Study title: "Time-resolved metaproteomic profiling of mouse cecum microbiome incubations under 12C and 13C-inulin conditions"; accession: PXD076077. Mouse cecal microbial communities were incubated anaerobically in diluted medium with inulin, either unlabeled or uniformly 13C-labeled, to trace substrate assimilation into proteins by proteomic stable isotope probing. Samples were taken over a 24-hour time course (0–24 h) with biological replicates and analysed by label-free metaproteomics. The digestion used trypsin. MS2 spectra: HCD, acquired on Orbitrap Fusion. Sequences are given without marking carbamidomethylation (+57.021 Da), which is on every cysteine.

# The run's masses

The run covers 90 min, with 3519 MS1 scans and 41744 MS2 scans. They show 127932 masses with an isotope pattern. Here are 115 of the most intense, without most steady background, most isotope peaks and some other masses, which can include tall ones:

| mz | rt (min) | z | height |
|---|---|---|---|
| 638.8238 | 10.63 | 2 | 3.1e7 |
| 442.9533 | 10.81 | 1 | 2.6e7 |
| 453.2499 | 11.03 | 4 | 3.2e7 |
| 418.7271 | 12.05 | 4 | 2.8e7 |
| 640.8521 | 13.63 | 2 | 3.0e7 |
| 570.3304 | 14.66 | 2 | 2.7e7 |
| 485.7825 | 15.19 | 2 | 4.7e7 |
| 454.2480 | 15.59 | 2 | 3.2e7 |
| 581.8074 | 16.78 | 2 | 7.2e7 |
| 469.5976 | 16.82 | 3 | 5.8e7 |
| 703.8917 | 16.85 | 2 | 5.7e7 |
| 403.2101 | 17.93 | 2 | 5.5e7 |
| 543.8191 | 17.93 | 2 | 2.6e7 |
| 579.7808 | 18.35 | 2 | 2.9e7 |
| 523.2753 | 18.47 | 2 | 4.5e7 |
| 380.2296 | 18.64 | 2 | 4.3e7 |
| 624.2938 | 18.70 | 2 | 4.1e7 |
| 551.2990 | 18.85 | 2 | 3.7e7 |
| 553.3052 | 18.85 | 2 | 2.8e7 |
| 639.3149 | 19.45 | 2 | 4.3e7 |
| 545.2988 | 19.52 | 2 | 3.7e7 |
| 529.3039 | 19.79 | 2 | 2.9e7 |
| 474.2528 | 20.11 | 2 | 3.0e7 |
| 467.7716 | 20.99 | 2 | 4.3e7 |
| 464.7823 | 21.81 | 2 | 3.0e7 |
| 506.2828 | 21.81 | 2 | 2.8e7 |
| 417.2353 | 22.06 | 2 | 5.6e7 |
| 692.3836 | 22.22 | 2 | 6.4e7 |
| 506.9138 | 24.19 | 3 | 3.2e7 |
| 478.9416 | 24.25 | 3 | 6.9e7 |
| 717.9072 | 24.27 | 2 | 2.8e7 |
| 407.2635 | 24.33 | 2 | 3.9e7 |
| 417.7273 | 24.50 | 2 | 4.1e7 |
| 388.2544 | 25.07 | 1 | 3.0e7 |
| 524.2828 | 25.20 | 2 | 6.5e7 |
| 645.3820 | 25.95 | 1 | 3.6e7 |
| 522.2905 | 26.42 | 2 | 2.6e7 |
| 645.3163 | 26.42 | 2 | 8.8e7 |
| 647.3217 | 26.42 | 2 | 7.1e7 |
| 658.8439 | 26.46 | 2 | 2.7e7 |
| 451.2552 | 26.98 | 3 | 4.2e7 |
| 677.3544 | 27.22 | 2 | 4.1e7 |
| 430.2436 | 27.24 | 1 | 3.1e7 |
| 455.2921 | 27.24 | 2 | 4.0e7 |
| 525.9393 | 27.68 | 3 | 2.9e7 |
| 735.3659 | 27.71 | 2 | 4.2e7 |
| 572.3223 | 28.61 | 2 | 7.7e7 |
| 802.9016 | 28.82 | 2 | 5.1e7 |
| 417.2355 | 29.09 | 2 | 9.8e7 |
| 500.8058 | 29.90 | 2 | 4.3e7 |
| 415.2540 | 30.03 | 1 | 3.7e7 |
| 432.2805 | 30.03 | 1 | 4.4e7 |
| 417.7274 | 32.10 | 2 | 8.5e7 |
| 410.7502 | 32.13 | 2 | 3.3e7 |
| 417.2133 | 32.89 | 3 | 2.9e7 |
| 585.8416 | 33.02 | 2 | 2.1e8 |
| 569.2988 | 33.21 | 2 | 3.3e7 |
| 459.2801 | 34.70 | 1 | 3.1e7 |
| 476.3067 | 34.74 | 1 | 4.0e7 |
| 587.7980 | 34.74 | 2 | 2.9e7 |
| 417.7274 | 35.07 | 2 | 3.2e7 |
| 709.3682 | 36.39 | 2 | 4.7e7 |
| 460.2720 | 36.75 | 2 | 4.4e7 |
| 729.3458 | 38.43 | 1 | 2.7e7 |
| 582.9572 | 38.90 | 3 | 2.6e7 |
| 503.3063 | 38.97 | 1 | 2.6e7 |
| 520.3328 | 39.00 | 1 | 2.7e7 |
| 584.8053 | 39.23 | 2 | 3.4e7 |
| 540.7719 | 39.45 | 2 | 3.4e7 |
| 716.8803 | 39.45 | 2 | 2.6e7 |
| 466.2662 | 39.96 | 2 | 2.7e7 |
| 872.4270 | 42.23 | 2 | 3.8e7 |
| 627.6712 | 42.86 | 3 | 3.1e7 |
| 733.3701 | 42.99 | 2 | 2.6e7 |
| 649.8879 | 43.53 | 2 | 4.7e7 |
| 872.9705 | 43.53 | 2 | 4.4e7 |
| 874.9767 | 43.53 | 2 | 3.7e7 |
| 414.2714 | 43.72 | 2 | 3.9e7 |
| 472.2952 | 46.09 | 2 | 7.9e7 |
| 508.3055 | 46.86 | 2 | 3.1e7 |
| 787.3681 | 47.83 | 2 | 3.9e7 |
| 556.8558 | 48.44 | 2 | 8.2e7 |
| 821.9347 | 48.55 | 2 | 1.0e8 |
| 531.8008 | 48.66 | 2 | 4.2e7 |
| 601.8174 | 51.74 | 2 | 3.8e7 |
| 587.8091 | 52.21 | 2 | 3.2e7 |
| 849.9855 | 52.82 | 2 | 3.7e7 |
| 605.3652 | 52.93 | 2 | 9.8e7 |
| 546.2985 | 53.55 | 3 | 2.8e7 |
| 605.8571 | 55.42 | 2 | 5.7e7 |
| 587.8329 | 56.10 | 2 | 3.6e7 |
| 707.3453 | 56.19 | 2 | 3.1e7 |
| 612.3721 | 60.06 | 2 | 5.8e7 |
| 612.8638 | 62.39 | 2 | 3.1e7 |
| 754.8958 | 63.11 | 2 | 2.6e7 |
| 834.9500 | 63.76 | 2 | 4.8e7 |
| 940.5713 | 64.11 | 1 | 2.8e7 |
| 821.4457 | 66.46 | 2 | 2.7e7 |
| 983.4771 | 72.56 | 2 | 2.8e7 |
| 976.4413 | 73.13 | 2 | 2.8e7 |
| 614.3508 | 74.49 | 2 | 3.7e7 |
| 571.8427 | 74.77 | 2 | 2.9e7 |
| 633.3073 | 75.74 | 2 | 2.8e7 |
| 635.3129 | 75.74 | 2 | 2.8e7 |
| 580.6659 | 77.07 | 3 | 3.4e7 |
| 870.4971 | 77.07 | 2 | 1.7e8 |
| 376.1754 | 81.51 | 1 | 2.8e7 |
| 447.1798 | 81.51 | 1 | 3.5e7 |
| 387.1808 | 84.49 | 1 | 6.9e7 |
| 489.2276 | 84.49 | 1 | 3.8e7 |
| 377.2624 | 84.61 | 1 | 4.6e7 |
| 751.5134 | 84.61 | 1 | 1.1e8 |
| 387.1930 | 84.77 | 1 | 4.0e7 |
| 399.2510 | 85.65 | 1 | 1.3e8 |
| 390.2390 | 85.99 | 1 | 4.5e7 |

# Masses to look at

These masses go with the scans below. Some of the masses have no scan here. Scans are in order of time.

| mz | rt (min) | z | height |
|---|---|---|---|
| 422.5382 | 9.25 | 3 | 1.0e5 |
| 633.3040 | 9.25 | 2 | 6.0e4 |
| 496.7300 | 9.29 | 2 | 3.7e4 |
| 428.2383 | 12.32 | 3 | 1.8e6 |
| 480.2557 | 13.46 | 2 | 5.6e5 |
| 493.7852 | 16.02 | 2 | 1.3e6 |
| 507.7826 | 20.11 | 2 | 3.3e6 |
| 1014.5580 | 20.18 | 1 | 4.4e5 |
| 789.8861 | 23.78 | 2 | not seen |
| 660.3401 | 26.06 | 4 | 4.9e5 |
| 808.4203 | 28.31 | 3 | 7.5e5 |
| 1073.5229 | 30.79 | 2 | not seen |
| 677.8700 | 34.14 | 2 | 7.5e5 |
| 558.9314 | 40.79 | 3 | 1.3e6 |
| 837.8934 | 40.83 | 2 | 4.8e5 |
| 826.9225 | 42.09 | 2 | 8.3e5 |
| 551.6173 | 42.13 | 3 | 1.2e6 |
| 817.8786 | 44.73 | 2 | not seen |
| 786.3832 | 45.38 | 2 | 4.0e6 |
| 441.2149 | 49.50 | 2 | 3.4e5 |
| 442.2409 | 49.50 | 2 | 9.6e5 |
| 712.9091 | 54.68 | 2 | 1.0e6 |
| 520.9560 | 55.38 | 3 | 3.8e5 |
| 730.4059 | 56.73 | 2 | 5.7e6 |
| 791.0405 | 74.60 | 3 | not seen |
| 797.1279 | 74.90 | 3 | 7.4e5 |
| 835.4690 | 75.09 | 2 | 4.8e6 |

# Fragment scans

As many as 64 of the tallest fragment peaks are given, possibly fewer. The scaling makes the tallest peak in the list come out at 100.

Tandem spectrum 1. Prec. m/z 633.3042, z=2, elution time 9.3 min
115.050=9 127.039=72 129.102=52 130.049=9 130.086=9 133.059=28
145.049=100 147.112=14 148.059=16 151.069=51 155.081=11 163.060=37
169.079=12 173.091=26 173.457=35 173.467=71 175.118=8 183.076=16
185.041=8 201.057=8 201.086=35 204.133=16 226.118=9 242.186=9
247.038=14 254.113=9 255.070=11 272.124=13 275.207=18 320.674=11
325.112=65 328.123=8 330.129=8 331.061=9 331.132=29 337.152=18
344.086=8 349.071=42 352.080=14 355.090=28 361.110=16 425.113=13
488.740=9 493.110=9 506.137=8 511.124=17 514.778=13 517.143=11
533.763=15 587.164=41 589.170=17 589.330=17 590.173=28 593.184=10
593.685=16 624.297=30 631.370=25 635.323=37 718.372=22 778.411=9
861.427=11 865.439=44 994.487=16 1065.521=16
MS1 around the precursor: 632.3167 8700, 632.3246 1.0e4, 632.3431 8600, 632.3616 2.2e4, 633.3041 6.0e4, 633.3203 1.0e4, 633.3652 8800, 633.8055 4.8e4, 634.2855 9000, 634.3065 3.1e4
Peak identities:
y1 +K 147.112
y2 +K 275.207
y5 +AQD 589.330
y6 +E 718.372
y7 +F 865.439
y8 +E 994.487
y9 +A 1065.521
b2 +EA 201.086
b3 +A 272.124
y1-H2O 129.102
y1-NH3 130.086
y8-H2O^2 488.740
b2-H2O 183.076
b3-H2O 254.113
a2 173.091
precursor-H2O^2 624.297
Top candidate: EAAEFEAQDKK [secure]

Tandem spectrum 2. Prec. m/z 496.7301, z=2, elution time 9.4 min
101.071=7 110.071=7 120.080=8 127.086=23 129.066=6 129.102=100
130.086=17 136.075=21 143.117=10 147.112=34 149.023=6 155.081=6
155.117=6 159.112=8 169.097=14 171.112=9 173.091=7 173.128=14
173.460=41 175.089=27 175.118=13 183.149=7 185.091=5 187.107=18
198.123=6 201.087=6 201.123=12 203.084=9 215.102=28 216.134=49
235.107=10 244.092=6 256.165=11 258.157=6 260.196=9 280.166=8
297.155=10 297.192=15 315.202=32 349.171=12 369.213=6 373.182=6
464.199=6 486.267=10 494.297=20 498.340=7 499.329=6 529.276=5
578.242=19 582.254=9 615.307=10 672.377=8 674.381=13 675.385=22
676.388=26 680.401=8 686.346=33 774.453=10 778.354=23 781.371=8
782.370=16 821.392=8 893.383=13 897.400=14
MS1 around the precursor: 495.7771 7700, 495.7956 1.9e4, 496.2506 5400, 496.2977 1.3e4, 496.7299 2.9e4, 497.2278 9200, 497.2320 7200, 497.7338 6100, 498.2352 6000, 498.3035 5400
Peak identities:
y1 +K 147.112
y3 +SD 349.171
y4 +D 464.199
y5 +N 578.242
y7 +SI 778.354
y8 +D 893.383
b2 +VD 215.102
y1-H2O 129.102
y1-NH3 130.086
a2 187.107
Top candidate: VDSINDSDK [secure]

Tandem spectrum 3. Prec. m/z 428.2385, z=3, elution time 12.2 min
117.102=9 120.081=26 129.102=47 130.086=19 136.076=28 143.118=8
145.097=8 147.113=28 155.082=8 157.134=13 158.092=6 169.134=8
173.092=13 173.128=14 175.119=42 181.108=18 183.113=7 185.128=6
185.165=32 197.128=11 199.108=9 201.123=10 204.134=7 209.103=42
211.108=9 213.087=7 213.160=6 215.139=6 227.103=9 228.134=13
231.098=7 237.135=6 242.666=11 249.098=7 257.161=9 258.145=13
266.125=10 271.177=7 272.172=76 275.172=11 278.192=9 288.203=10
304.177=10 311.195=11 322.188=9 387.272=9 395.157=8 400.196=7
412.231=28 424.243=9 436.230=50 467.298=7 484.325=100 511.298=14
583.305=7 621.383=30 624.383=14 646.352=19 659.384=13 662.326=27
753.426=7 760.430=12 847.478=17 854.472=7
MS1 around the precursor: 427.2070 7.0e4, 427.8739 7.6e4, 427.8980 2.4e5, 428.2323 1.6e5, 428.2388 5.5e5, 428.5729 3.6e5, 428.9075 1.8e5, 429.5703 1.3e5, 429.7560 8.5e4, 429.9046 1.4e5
Peak identities:
y1 +R 175.119
y2 +L 288.203
y3 +V 387.272
y4 +P 484.325
y4^2 242.666
y5 +H 621.383
y5^2 311.195
y7 +PE 847.478
y7^2 424.243
b2 +HA 209.103
b3 +L 322.188
b4 +N 436.230
b6 +PE 662.326
b7^2 +H 400.196
y1-NH3 158.092
y2-NH3 271.177
y4-NH3 467.298
b3-H2O 304.177
a2 181.108
int. AL-CO 157.134
int. PV-CO 169.134
int. AL 185.128
int. VL-CO 185.165
int. PV 197.128
int. PE-CO 199.108
int. VL 213.160
int. PE 227.103
Top candidate: HALNPEHPVLR [secure]
Likely also present: VQEATELVHQK/3 at m/z 427.90, with y1 147.113, b2 228.134, y2 275.172, y3 412.231, y4 511.298, y5 624.383, y6 753.426, y7 854.472

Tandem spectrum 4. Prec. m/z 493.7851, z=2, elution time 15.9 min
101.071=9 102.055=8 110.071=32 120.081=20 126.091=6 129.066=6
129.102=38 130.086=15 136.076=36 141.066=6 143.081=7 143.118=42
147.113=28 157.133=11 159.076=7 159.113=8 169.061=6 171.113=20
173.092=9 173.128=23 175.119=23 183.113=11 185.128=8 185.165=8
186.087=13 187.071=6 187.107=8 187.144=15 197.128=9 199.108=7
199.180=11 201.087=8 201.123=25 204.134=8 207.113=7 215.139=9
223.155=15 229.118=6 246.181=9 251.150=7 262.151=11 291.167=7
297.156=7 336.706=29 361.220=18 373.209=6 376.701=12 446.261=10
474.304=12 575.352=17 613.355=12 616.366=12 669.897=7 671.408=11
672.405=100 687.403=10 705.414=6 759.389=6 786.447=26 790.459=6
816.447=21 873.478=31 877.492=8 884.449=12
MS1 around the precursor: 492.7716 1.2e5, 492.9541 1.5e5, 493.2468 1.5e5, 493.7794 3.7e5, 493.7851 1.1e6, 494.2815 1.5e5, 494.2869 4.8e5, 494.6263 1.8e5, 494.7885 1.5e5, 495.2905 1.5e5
Peak identities:
y1 +R 175.119
y2 +S 262.151
y3 +V 361.220
y4 +I 474.304
y5 +T 575.352
y6 +P 672.405
y6^2 336.706
y7 +N 786.447
y8 +S 873.478
b2 +IS 201.123
b2-H2O 183.113
b3-H2O 297.156
a2 173.128
Top candidate: ISNPTIVSR [secure]

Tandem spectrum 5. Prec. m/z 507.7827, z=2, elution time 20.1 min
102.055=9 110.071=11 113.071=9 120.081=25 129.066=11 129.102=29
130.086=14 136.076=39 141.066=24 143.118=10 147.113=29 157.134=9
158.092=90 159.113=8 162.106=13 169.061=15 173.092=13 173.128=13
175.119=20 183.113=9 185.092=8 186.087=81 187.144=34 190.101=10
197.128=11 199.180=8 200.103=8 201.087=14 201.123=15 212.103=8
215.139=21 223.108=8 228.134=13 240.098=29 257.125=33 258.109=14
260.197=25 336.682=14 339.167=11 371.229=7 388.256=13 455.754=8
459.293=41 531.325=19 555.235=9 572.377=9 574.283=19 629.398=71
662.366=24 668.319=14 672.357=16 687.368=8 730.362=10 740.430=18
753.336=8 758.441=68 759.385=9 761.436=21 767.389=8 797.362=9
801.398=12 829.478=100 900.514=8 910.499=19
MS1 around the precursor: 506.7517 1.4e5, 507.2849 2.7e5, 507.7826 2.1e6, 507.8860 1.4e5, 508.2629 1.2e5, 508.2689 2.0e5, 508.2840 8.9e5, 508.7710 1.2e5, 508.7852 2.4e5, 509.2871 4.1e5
Peak identities:
y1 +K 147.113
y2 +L 260.197
y3 +Q 388.256
y4 +A 459.293
y5 +I 572.377
y6 +G 629.398
y7 +E 758.441
y8 +A 829.478
y9 +A 900.514
b2 +NA 186.087
b3 +A 257.125
y1-H2O 129.102
y1-NH3 130.086
y3-NH3 371.229
y7-H2O 740.430
b2-NH3 169.061
b3-NH3 240.098
a2 158.092
int. AE-CO 173.092
int. AQ 200.103
int. AE 201.087
int. AEG 258.109
Imm-E 102.055
Top candidate: NAAEGIAQLK [secure]

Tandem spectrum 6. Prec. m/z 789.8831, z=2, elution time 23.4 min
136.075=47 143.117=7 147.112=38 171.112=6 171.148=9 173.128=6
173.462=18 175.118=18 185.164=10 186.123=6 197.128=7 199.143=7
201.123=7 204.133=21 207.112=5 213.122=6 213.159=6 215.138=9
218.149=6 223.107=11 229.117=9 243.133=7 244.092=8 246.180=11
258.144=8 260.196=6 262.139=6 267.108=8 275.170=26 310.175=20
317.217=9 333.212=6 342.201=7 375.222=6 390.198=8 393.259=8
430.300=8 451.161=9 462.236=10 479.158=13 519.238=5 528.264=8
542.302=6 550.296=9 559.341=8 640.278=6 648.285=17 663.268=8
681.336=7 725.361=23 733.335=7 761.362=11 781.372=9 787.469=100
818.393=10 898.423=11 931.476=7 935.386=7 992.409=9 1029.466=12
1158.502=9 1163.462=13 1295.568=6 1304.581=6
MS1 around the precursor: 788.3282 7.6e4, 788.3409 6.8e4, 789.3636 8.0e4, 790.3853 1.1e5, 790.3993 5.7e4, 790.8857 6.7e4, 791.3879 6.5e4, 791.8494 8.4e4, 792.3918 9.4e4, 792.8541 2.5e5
Peak identities:
y1 +K 147.112
y2 +G 204.133
y3 +A 275.170
y4 +D 390.198
y5 +E 519.238
y6 +E 648.285
y7 +I 761.362
y8 +H 898.423
y9 +M 1029.466
y10 +E 1158.502
y11 +H 1295.568
y13^2 +GI 733.335
b2 +IG 171.112
b5 +IHE 550.296
b6 +M 681.336
b7 +H 818.393
b8 +I 931.476
b11 +EED 1304.581
y2-H2O 186.123
y3-NH3 258.144
a2 143.117
precursor-NH3^2 781.372
int. DAG 244.092
Top candidate: IGIHEMHIEEDAGK [secure]

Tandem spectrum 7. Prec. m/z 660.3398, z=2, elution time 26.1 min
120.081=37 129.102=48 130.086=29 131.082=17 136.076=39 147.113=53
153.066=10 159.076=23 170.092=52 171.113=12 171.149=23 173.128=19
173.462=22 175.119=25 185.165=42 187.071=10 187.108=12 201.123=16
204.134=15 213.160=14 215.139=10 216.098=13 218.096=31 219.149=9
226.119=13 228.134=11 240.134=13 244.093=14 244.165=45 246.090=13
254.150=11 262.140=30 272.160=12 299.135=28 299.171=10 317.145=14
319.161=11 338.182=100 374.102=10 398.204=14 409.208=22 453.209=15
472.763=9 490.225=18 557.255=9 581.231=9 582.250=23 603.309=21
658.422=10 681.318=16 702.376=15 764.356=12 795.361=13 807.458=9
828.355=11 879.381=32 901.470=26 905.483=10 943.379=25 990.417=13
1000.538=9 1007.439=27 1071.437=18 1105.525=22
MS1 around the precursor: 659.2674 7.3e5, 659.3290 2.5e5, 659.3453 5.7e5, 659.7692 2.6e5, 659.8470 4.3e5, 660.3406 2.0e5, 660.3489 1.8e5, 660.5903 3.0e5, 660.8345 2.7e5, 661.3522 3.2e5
Peak identities:
y1 +K 147.113
y2 +D 262.140
y3 +F 409.208
y7 807.458
y8^2 +H 472.763
b2 +AD 187.071
b3 +G 244.093
b6 +EHA 581.231
b8 +TL 795.361
y1-H2O 129.102
y1-NH3 130.086
a2 159.076
a3 216.098
Imm-F 120.081
Top candidate: ADGEHATLIFDK picked at isotope +3 [probable]

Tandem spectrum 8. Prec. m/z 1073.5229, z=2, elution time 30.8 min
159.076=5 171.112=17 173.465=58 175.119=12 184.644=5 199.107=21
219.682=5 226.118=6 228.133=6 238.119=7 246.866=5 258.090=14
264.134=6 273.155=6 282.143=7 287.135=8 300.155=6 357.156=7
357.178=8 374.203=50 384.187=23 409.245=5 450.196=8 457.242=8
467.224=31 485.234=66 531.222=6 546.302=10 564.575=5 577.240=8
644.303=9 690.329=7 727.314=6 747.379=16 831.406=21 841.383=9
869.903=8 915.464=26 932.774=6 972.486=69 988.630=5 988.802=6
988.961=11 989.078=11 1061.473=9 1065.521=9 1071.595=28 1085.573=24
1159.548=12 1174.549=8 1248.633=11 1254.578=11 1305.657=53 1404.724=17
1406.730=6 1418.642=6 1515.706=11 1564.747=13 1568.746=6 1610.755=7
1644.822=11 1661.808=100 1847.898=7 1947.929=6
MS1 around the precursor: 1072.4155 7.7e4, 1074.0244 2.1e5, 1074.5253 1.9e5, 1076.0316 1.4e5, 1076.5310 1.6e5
Peak identities:
y3 +YVK 409.245
y4 +H 546.302
y7 +GSG 747.379
y9 +PA 915.464
y10 +G 972.486
y11 +I 1085.573
y12 +Y 1248.633
y13 +G 1305.657
y14 +V 1404.724
y15 +C 1564.747
y16 +P 1661.808
y16^2 831.406
y19 +TGQ 1947.929
b2 +TP 199.107
b3 +T 300.155
b4 +G 357.178
b5 +Q 485.234
b8 +PCV 841.383
b10 +GY 1061.473
b11 +I 1174.549
b3-H2O 282.143
b5-H2O 467.224
a2 171.112
a5 457.242
int. TG 159.076
int. QP 226.118
int. PC 258.090
int. TGQ 287.135
int. PCV 357.156
int. PTGQ 384.187
int. PCVGY 577.240
int. PCVGYI 690.329
Top candidate: TPTGQPCVGYIGPAGSGHYVK [secure]

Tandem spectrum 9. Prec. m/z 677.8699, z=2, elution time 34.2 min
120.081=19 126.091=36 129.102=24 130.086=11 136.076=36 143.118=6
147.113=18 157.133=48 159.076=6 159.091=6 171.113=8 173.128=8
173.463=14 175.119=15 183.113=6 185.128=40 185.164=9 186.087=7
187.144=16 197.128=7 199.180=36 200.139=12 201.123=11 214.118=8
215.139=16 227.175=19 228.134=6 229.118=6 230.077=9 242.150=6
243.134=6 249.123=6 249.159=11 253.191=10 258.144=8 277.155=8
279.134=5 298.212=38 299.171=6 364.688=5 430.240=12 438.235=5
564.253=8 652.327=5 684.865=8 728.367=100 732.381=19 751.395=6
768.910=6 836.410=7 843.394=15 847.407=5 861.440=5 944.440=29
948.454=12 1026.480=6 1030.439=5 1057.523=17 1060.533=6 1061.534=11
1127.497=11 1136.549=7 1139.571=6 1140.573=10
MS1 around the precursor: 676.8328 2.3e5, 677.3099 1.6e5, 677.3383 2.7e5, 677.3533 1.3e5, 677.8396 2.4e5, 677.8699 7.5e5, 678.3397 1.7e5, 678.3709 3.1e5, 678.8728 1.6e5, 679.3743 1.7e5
Peak identities:
y1 +R 175.119
y4 +PTG 430.240
y7 +PSN 728.367
y7^2 364.688
y8 +D 843.394
y9 +T 944.440
y10 +L 1057.523
b2 +AI 185.128
b3 +I 298.212
a2 157.133
Top candidate: AIILTDPSNPTGR [secure]

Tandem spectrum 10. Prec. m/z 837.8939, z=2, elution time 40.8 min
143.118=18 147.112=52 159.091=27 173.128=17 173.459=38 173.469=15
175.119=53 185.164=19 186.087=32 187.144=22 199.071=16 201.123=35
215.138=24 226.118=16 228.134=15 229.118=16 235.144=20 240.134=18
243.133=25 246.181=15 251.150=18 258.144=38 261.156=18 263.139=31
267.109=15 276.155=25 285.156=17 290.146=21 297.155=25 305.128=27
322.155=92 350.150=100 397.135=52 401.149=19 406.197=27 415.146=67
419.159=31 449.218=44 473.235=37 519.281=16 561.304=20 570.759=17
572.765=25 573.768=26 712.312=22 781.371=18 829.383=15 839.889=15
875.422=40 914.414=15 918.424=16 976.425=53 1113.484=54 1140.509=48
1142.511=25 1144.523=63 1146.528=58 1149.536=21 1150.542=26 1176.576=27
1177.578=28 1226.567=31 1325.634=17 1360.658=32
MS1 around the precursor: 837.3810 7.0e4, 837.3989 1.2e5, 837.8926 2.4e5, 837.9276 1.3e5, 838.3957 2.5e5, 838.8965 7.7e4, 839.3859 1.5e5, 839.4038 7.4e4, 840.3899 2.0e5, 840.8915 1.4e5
Peak identities:
y1 +K 147.112
y2 +E 276.155
y6 712.312
y8 +TY 976.425
y9 +H 1113.484
y10 +L 1226.567
y11 +V 1325.634
b2 +WY 350.150
b3 +V 449.218
y2-H2O 258.144
b7-H2O^2 473.235
a2 322.155
precursor-NH3^2 829.383
Imm-W 159.091
Top candidate: WYVLHTYSGYEEK [secure]

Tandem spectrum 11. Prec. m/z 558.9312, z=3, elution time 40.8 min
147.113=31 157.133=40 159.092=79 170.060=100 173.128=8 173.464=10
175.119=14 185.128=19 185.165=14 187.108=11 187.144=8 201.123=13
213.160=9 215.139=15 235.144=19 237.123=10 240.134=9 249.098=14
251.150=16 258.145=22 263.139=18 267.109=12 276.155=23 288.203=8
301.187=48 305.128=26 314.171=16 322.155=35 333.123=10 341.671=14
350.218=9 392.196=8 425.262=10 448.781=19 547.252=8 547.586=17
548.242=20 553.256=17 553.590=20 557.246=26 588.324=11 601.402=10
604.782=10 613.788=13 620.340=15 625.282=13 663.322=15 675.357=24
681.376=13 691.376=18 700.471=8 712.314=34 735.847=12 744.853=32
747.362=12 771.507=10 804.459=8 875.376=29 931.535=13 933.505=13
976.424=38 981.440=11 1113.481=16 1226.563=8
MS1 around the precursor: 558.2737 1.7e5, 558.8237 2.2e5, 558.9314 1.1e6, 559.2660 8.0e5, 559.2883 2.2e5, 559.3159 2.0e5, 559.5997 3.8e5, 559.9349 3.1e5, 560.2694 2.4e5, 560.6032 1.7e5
Same neutral mass as scan 10, in a different charge state and at about the same time. Shared peaks include that scan's y1, y2, y6, y8, y9 and y10.
Peak identities:
y1 +K 147.113
y2 +E 276.155
y5 +GYE 625.282
y6 +S 712.314
y7 +Y 875.376
y8 +T 976.424
y9 +H 1113.481
y9^2 557.246
y10 +L 1226.563
y10^2 613.788
y11^2 +V 663.322
y12^2 +Y 744.853
y2-H2O 258.145
y9-H2O^2 548.242
y10-H2O^2 604.782
y12-H2O^2 735.847
a2 322.155
precursor-NH3^3 553.256
int. VLH 350.218
Imm-W 159.092
precursor-NH3^3+i 553.590
Top candidate: WYVLHTYSGYEEK [secure]

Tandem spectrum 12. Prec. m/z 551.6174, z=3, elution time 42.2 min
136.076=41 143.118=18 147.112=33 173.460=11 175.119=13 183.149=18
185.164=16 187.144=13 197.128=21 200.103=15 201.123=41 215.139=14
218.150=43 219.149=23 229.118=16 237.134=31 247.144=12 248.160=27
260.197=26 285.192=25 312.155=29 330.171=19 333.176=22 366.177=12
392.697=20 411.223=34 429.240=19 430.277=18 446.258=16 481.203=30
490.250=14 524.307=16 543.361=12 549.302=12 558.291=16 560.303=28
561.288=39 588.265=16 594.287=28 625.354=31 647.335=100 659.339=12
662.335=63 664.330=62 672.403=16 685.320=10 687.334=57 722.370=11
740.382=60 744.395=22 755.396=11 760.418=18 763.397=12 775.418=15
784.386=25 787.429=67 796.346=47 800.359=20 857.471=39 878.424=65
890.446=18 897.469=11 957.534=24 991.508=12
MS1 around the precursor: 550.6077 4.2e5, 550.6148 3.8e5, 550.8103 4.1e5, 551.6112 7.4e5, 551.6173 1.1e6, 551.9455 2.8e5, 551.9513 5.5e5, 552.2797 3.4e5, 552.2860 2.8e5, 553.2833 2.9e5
Peak identities:
y1 +K 147.112
y2 +L 260.197
y4 +DD 490.250
y5 +A 561.288
y6 +T 662.335
y7 +L 775.418
y8 +D 890.446
b3 +KGV 285.192
b5 +TY 549.302
b6 +D 664.330
b7 +V 763.397
b8 +D 878.424
b9 +L 991.508
Imm-Y 136.076
Top candidate: KGVTYDVDLTADDLK [secure]

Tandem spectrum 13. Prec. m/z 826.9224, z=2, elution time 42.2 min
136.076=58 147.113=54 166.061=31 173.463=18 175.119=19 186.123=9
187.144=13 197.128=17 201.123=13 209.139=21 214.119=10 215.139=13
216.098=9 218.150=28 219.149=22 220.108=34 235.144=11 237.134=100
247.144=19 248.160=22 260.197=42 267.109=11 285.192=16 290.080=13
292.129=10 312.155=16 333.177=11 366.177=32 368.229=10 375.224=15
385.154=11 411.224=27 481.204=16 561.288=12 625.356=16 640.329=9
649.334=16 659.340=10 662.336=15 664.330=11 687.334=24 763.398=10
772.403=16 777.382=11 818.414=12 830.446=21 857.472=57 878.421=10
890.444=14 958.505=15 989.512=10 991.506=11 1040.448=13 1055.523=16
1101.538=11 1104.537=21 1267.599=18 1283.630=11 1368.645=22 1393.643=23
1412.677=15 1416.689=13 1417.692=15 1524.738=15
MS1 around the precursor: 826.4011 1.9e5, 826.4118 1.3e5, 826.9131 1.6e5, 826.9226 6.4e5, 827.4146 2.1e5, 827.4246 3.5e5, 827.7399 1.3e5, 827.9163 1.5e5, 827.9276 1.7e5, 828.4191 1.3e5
Same neutral mass as scan 12, at another charge and at about the same time. Recurring here: that scan's b7, b8, b9, y1, y2, y5, y6 and y8.
Peak identities:
y1 +K 147.113
y2 +L 260.197
y3 +D 375.224
y5 +AD 561.288
y6 +T 662.336
y8 +DL 890.444
y9 +V 989.512
y10 +D 1104.537
y11 +Y 1267.599
y12 +T 1368.645
y14 +GV 1524.738
b2 +KG 186.123
b3 +V 285.192
b6 +TYD 664.330
b7 +V 763.398
b8 +D 878.421
b9 +L 991.506
b13 1393.643
b4-H2O 368.229
precursor-NH3^2 818.414
Imm-Y 136.076
Top candidate: KGVTYDVDLTADDLK [secure]

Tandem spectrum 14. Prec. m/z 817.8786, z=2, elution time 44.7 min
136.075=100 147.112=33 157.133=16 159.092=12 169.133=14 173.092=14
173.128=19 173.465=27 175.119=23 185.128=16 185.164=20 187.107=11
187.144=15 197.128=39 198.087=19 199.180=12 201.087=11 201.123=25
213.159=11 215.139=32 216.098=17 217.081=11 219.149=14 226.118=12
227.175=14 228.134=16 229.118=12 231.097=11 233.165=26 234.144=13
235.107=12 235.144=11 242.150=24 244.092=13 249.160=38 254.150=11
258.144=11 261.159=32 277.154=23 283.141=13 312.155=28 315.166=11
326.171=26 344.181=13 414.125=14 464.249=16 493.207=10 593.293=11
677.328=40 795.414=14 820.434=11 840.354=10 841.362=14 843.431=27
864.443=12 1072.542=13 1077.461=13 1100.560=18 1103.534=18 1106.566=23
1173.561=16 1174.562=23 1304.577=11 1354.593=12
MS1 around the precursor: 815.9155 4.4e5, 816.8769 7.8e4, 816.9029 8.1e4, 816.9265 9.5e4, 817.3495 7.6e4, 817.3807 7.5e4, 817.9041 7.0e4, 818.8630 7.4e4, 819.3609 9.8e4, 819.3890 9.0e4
Peak identities:
y1 +K 147.112
y4 +DCA 493.207
y7 +FAE 840.354
b2 +YL 277.154
y2-NH3 201.123
a2 249.160
Imm-Y 136.075
y7+i 841.362
Top candidate: YLGTEVEFAEDCAK picked at isotope +3 [outside chance]

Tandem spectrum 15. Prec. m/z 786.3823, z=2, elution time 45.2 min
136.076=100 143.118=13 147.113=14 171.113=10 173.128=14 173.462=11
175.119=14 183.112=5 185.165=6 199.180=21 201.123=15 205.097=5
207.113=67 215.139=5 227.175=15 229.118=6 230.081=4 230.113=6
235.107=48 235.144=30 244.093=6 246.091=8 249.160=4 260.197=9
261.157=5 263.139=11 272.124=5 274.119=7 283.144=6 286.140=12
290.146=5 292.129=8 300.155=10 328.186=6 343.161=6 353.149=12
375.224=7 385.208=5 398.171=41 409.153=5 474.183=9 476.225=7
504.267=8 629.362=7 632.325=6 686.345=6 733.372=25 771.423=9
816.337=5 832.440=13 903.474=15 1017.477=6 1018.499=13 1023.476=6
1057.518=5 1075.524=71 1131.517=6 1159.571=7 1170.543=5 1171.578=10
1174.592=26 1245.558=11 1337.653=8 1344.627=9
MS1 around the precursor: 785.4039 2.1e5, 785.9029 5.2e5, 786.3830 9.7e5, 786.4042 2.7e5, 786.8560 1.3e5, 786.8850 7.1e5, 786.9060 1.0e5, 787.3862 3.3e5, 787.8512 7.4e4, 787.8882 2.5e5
Peak identities:
y1 +K 147.113
y2 +I 260.197
y3 +D 375.224
y4 +E 504.267
y5 +Q 632.325
y6 +T 733.372
y7 +V 832.440
y8 +A 903.474
y9 +D 1018.499
y10 +G 1075.524
y11 +V 1174.592
y12 +Y 1337.653
b2 +SF 235.107
b3 +Y 398.171
y10-H2O 1057.518
a2 207.113
int. AV-CO 143.118
int. AV 171.113
int. VT-CO 173.128
int. VT-H2O 183.112
int. VT 201.123
int. DI 229.118
int. TQ 230.113
int. YV-CO 235.144
int. GDA 244.093
int. YV 263.139
int. VGD 272.124
int. DAV 286.140
int. VGDA 343.161
int. TQED 474.183
Imm-Y 136.076
Top candidate: SFYVGDAVTQEDIK [favoured] / SFYVGEGVTQEDIK [outside chance]
More than one sequence is compatible with the scan.

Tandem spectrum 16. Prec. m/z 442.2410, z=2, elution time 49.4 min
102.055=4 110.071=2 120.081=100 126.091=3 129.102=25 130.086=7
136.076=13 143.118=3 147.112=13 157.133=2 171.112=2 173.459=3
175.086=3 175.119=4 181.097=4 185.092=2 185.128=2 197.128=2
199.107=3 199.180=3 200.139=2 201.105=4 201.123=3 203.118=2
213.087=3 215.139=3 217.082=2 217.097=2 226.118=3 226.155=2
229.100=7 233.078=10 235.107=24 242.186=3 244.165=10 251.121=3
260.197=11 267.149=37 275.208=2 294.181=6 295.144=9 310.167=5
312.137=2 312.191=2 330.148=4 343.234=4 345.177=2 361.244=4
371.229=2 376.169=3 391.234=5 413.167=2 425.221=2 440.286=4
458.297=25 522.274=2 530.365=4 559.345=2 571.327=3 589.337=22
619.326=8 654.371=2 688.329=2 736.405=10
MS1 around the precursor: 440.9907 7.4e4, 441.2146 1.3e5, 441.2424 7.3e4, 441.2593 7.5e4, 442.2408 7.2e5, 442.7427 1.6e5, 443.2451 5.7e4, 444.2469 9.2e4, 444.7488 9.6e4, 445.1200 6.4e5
Peak identities:
y1 +K 147.112
y2 +L 260.197
y3 +T 361.244
y4 +P 458.297
y5 +M 589.337
y6 +F 736.405
b2 +FF 295.144
y1-H2O 129.102
y1-NH3 130.086
y2-H2O 242.186
y3-H2O 343.234
y4-H2O 440.286
y5-H2O 571.327
a2 267.149
int. PT-CO 171.112
int. PT-H2O 181.097
int. TL-H2O 197.128
int. PT 199.107
int. MP-CO 201.105
int. TL 215.139
int. MP 229.100
int. PTL-H2O 294.181
int. MPT-H2O 312.137
int. PTL 312.191
int. MPT 330.148
int. FMP 376.169
Imm-F 120.081
Top candidate: FFMPTLK [secure]

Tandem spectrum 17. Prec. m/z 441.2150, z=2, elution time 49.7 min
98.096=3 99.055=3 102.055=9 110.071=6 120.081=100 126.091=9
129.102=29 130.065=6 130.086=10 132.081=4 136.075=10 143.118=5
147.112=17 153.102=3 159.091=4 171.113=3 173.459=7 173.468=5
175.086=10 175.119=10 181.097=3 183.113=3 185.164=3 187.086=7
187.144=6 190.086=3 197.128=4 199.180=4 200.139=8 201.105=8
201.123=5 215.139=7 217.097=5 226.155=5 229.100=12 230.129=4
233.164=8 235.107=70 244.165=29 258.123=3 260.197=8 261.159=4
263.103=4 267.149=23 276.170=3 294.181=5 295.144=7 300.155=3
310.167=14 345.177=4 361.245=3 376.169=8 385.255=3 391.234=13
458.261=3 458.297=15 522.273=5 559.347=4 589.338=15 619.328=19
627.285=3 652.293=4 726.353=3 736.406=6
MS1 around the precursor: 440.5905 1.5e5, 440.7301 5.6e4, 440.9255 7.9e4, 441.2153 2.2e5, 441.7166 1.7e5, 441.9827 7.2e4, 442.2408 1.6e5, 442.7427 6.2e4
Peak identities:
y1 +K 147.112
y2 +P 244.165
y3 +F 391.234
y4 +M 522.273
y5 +P 619.328
y5^2 310.167
b2 +DF 263.103
y1-H2O 129.102
y1-NH3 130.086
y2-H2O 226.155
a2 235.107
int. PM-CO 201.105
int. PM 229.100
int. FPM 376.169
Imm-F 120.081
Top candidate: DFPMFPK [favoured]

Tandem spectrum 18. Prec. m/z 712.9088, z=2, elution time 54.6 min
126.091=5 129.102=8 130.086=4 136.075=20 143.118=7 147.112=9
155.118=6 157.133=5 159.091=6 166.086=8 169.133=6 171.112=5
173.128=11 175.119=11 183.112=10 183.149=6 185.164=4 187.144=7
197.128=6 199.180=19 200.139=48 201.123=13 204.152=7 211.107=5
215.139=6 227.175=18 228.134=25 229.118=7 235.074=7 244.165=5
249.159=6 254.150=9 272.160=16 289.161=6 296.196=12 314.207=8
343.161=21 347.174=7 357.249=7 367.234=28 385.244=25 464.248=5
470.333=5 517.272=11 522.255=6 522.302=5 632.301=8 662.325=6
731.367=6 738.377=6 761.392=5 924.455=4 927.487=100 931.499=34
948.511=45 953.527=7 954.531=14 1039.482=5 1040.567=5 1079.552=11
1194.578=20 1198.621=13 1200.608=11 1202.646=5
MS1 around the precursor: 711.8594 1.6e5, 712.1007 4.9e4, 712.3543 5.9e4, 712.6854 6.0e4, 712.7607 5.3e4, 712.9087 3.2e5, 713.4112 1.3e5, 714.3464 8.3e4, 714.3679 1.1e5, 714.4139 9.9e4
Peak identities:
y1 +R 175.119
y2 +N 289.161
y4 +VE 517.272
y5 +D 632.301
y6 +V 731.367
y8 +PV 927.487
y8^2 464.248
y9 +I 1040.567
b2 +LL 227.175
b3 +S 314.207
b4 +A 385.244
b3-H2O 296.196
b4-H2O 367.234
a2 199.180
a4 357.249
int. LSA-H2O 254.150
int. LSA 272.160
int. VEN 343.161
Top candidate: LLSAIPVVDVENR [secure]

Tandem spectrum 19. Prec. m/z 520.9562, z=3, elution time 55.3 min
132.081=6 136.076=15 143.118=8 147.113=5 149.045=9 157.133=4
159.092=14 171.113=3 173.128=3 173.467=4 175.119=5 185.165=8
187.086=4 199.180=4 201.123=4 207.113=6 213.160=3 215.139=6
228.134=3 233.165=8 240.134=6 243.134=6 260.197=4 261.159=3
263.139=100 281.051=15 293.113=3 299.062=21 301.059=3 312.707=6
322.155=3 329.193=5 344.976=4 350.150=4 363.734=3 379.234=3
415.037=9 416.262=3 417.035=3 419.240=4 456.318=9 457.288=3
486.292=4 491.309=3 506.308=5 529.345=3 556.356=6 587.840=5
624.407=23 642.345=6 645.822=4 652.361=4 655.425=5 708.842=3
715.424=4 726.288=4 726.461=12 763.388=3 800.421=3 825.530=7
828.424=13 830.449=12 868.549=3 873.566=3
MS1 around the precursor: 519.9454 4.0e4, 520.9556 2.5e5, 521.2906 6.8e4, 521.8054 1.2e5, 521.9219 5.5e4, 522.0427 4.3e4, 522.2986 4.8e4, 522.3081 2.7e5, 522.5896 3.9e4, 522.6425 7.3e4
Peak identities:
y1 +R 175.119
y3 +PG 329.193
y4 +K 457.288
y5 +V 556.356
y6 +V 655.425
y7 +A 726.461
y7^2 363.734
y8 +V 825.530
y9^2 +W 506.308
y10^2 +Y 587.840
y11^2 +E 652.361
b3-H2O 240.134
Imm-Y 136.076
Imm-W 159.092
Top candidate: GSLEYWVAVVKPGR [secure]

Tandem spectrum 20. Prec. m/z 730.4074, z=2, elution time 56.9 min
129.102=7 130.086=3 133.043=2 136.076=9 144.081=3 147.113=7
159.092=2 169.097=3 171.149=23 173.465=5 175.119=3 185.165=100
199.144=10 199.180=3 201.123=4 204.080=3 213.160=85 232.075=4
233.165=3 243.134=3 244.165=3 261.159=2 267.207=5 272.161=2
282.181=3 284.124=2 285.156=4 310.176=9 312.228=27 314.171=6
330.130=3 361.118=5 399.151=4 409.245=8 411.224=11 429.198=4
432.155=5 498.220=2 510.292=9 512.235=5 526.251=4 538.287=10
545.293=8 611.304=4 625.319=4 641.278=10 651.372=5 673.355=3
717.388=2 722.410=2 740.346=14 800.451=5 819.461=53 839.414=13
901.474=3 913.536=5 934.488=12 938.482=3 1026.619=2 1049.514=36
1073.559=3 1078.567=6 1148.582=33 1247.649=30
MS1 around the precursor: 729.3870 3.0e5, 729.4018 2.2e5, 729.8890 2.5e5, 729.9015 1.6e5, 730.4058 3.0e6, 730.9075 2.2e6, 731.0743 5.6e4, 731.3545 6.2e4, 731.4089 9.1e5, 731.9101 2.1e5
Peak identities:
y1 +K 147.113
y2 +Y 310.176
y3 +V 409.245
y4 +E 538.287
y5 +L 651.372
y6 +A 722.410
y7 +P 819.461
y8 +D 934.488
y9 +D 1049.514
y10 +V 1148.582
y11 +V 1247.649
b2 +VI 213.160
b3 +V 312.228
y1-H2O 129.102
y1-NH3 130.086
a2 185.165
int. PA 169.097
int. VV-CO 171.149
int. VV 199.144
int. LE 243.134
int. PAL 282.181
int. DPA 284.124
int. VVD 314.171
int. VDD 330.130
int. DDPA 399.151
int. PALE 411.224
int. VVDD 429.198
int. PALEV 510.292
int. PALEVY 673.355
Imm-Y 136.076
Top candidate: VIVVDDPALEVYK [secure]

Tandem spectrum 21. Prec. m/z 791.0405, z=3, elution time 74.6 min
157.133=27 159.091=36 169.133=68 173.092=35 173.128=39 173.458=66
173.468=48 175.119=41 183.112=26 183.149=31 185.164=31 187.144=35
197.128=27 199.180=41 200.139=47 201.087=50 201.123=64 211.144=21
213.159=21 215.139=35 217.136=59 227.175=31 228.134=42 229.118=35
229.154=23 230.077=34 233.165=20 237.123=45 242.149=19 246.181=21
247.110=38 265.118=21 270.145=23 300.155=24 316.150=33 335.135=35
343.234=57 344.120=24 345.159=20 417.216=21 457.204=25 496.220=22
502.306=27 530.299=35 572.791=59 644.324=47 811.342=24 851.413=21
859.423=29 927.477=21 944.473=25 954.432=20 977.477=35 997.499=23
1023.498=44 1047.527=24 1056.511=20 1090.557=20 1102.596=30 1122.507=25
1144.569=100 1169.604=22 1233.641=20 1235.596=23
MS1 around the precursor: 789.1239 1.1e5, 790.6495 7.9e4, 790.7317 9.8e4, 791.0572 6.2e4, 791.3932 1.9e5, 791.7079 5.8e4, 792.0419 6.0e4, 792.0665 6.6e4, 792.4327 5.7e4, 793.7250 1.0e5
Peak identities:
y1 +R 175.119
y9 977.477
y10 +L 1090.557
y11-NH3 1144.569
y11-NH3^2 572.791
a2 217.136
Top candidate: LMGADDSDIQYALSTFTGATHR picked at isotope +1 [uncertain]

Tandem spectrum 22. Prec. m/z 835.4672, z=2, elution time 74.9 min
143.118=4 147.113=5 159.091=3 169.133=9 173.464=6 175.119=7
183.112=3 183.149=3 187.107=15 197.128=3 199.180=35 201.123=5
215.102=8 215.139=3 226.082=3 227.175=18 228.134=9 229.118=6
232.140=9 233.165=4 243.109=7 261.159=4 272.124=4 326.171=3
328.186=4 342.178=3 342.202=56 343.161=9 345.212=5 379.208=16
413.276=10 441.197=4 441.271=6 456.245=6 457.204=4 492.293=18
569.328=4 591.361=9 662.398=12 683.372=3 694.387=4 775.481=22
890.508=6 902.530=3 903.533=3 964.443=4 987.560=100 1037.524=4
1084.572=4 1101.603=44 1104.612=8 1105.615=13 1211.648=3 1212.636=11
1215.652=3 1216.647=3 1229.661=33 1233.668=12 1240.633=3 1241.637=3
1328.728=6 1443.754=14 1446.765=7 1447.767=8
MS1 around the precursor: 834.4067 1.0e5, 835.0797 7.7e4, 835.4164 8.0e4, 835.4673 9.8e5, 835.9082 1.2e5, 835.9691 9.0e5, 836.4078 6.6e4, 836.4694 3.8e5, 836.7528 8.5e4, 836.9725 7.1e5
Peak identities:
y1 +R 175.119
y2 +G 232.140
y3 +F 379.208
y4 +I 492.293
y5 +V 591.361
y6 +A 662.398
y7 +L 775.481
y8 +D 890.508
y9 +P 987.560
y10 +N 1101.603
y11 +Q 1229.661
y12 +V 1328.728
y13 +D 1443.754
b2 +LI 227.175
b3 +D 342.202
b4 +V 441.271
b5 +Q 569.328
b6 +N 683.372
y10-NH3 1084.572
y11-H2O 1211.648
y11-NH3 1212.636
a2 199.180
a4 413.276
int. DV-CO 187.107
int. ID-CO 201.123
int. DV 215.102
int. VQ 228.134
int. ID 229.118
int. IF-CO 233.165
int. QN 243.109
int. IF 261.159
int. PDL 326.171
int. IDV 328.186
int. VQN 342.178
int. DVQ 343.161
int. IDVQ 456.245
int. DVQN 457.204
Top candidate: LIDVQNPDLAVIFGR [secure]

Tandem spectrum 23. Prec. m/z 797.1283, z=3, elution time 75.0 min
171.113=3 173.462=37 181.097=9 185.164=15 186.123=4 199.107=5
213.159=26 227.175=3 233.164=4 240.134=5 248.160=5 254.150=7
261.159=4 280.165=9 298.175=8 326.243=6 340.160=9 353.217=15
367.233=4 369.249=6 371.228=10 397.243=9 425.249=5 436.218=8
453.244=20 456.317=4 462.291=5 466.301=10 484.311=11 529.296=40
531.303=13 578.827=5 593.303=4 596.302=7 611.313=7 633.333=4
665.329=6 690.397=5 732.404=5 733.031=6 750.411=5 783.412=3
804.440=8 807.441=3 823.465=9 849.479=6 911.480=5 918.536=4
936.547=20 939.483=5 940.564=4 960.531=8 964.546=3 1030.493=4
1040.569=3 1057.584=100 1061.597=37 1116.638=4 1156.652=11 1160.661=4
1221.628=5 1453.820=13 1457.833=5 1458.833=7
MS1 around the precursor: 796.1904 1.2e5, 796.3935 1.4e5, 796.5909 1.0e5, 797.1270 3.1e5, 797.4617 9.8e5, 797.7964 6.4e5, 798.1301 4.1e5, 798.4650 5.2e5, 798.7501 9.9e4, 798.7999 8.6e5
Peak identities:
y2 +TK 248.160
y4 +TL 462.291
y6 +LD 690.397
y7 +N 804.440
y9 +GV 960.531
y10 +P 1057.584
y10^2 529.296
y11 +V 1156.652
y11^2 578.827
y14 +PTV 1453.820
b2 +VL 213.159
b3 +I 326.243
b5 +SA 484.311
b9 823.465
b10 +I 936.547
b5-H2O 466.301
b10-H2O 918.536
b12-H2O 1116.638
a2 185.164
a5 456.317
int. PT-CO 171.113
int. PT-H2O 181.097
int. PT 199.107
int. LI 227.175
int. APA 240.134
int. VPG 254.150
int. PTV-H2O 280.165
int. PTV 298.175
int. PAGN 340.160
int. VVPG 353.217
int. PTVV 397.243
int. PAGNI 453.244
int. PGVNLD 596.302
Top candidate: VLISAPAGNIPTVVPGVNLDTLTK [secure]

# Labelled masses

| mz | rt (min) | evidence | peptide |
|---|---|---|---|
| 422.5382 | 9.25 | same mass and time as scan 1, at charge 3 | EAAEFEAQDKK |
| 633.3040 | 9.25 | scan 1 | EAAEFEAQDKK |
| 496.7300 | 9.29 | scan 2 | VDSINDSDK |
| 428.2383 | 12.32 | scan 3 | HALNPEHPVLR |
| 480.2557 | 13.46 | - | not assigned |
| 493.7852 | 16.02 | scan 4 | ISNPTIVSR |
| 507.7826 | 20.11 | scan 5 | NAAEGIAQLK |
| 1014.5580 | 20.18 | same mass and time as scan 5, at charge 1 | NAAEGIAQLK |
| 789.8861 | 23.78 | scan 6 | IGIHEMHIEEDAGK |
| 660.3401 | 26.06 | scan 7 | ADGEHATLIFDK picked at isotope +3 |
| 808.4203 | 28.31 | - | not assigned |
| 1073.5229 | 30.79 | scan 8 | TPTGQPCVGYIGPAGSGHYVK |
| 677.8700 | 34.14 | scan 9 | AIILTDPSNPTGR |
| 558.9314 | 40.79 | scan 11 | WYVLHTYSGYEEK |
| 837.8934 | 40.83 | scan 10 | WYVLHTYSGYEEK |
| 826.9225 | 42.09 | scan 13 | KGVTYDVDLTADDLK |
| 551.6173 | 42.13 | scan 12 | KGVTYDVDLTADDLK |
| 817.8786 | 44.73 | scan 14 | YLGTEVEFAEDCAK picked at isotope +3 (only a guess) |
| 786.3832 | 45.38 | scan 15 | SFYVGDAVTQEDIK (uncertain) |
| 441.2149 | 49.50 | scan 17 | DFPMFPK (uncertain) |
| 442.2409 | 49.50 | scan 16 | FFMPTLK |
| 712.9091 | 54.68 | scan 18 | LLSAIPVVDVENR |
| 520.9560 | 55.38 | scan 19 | GSLEYWVAVVKPGR |
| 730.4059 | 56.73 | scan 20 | VIVVDDPALEVYK |
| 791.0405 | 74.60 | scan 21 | LMGADDSDIQYALSTFTGATHR picked at isotope +1 (uncertain) |
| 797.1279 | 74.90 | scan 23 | VLISAPAGNIPTVVPGVNLDTLTK |
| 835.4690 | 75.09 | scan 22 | LIDVQNPDLAVIFGR |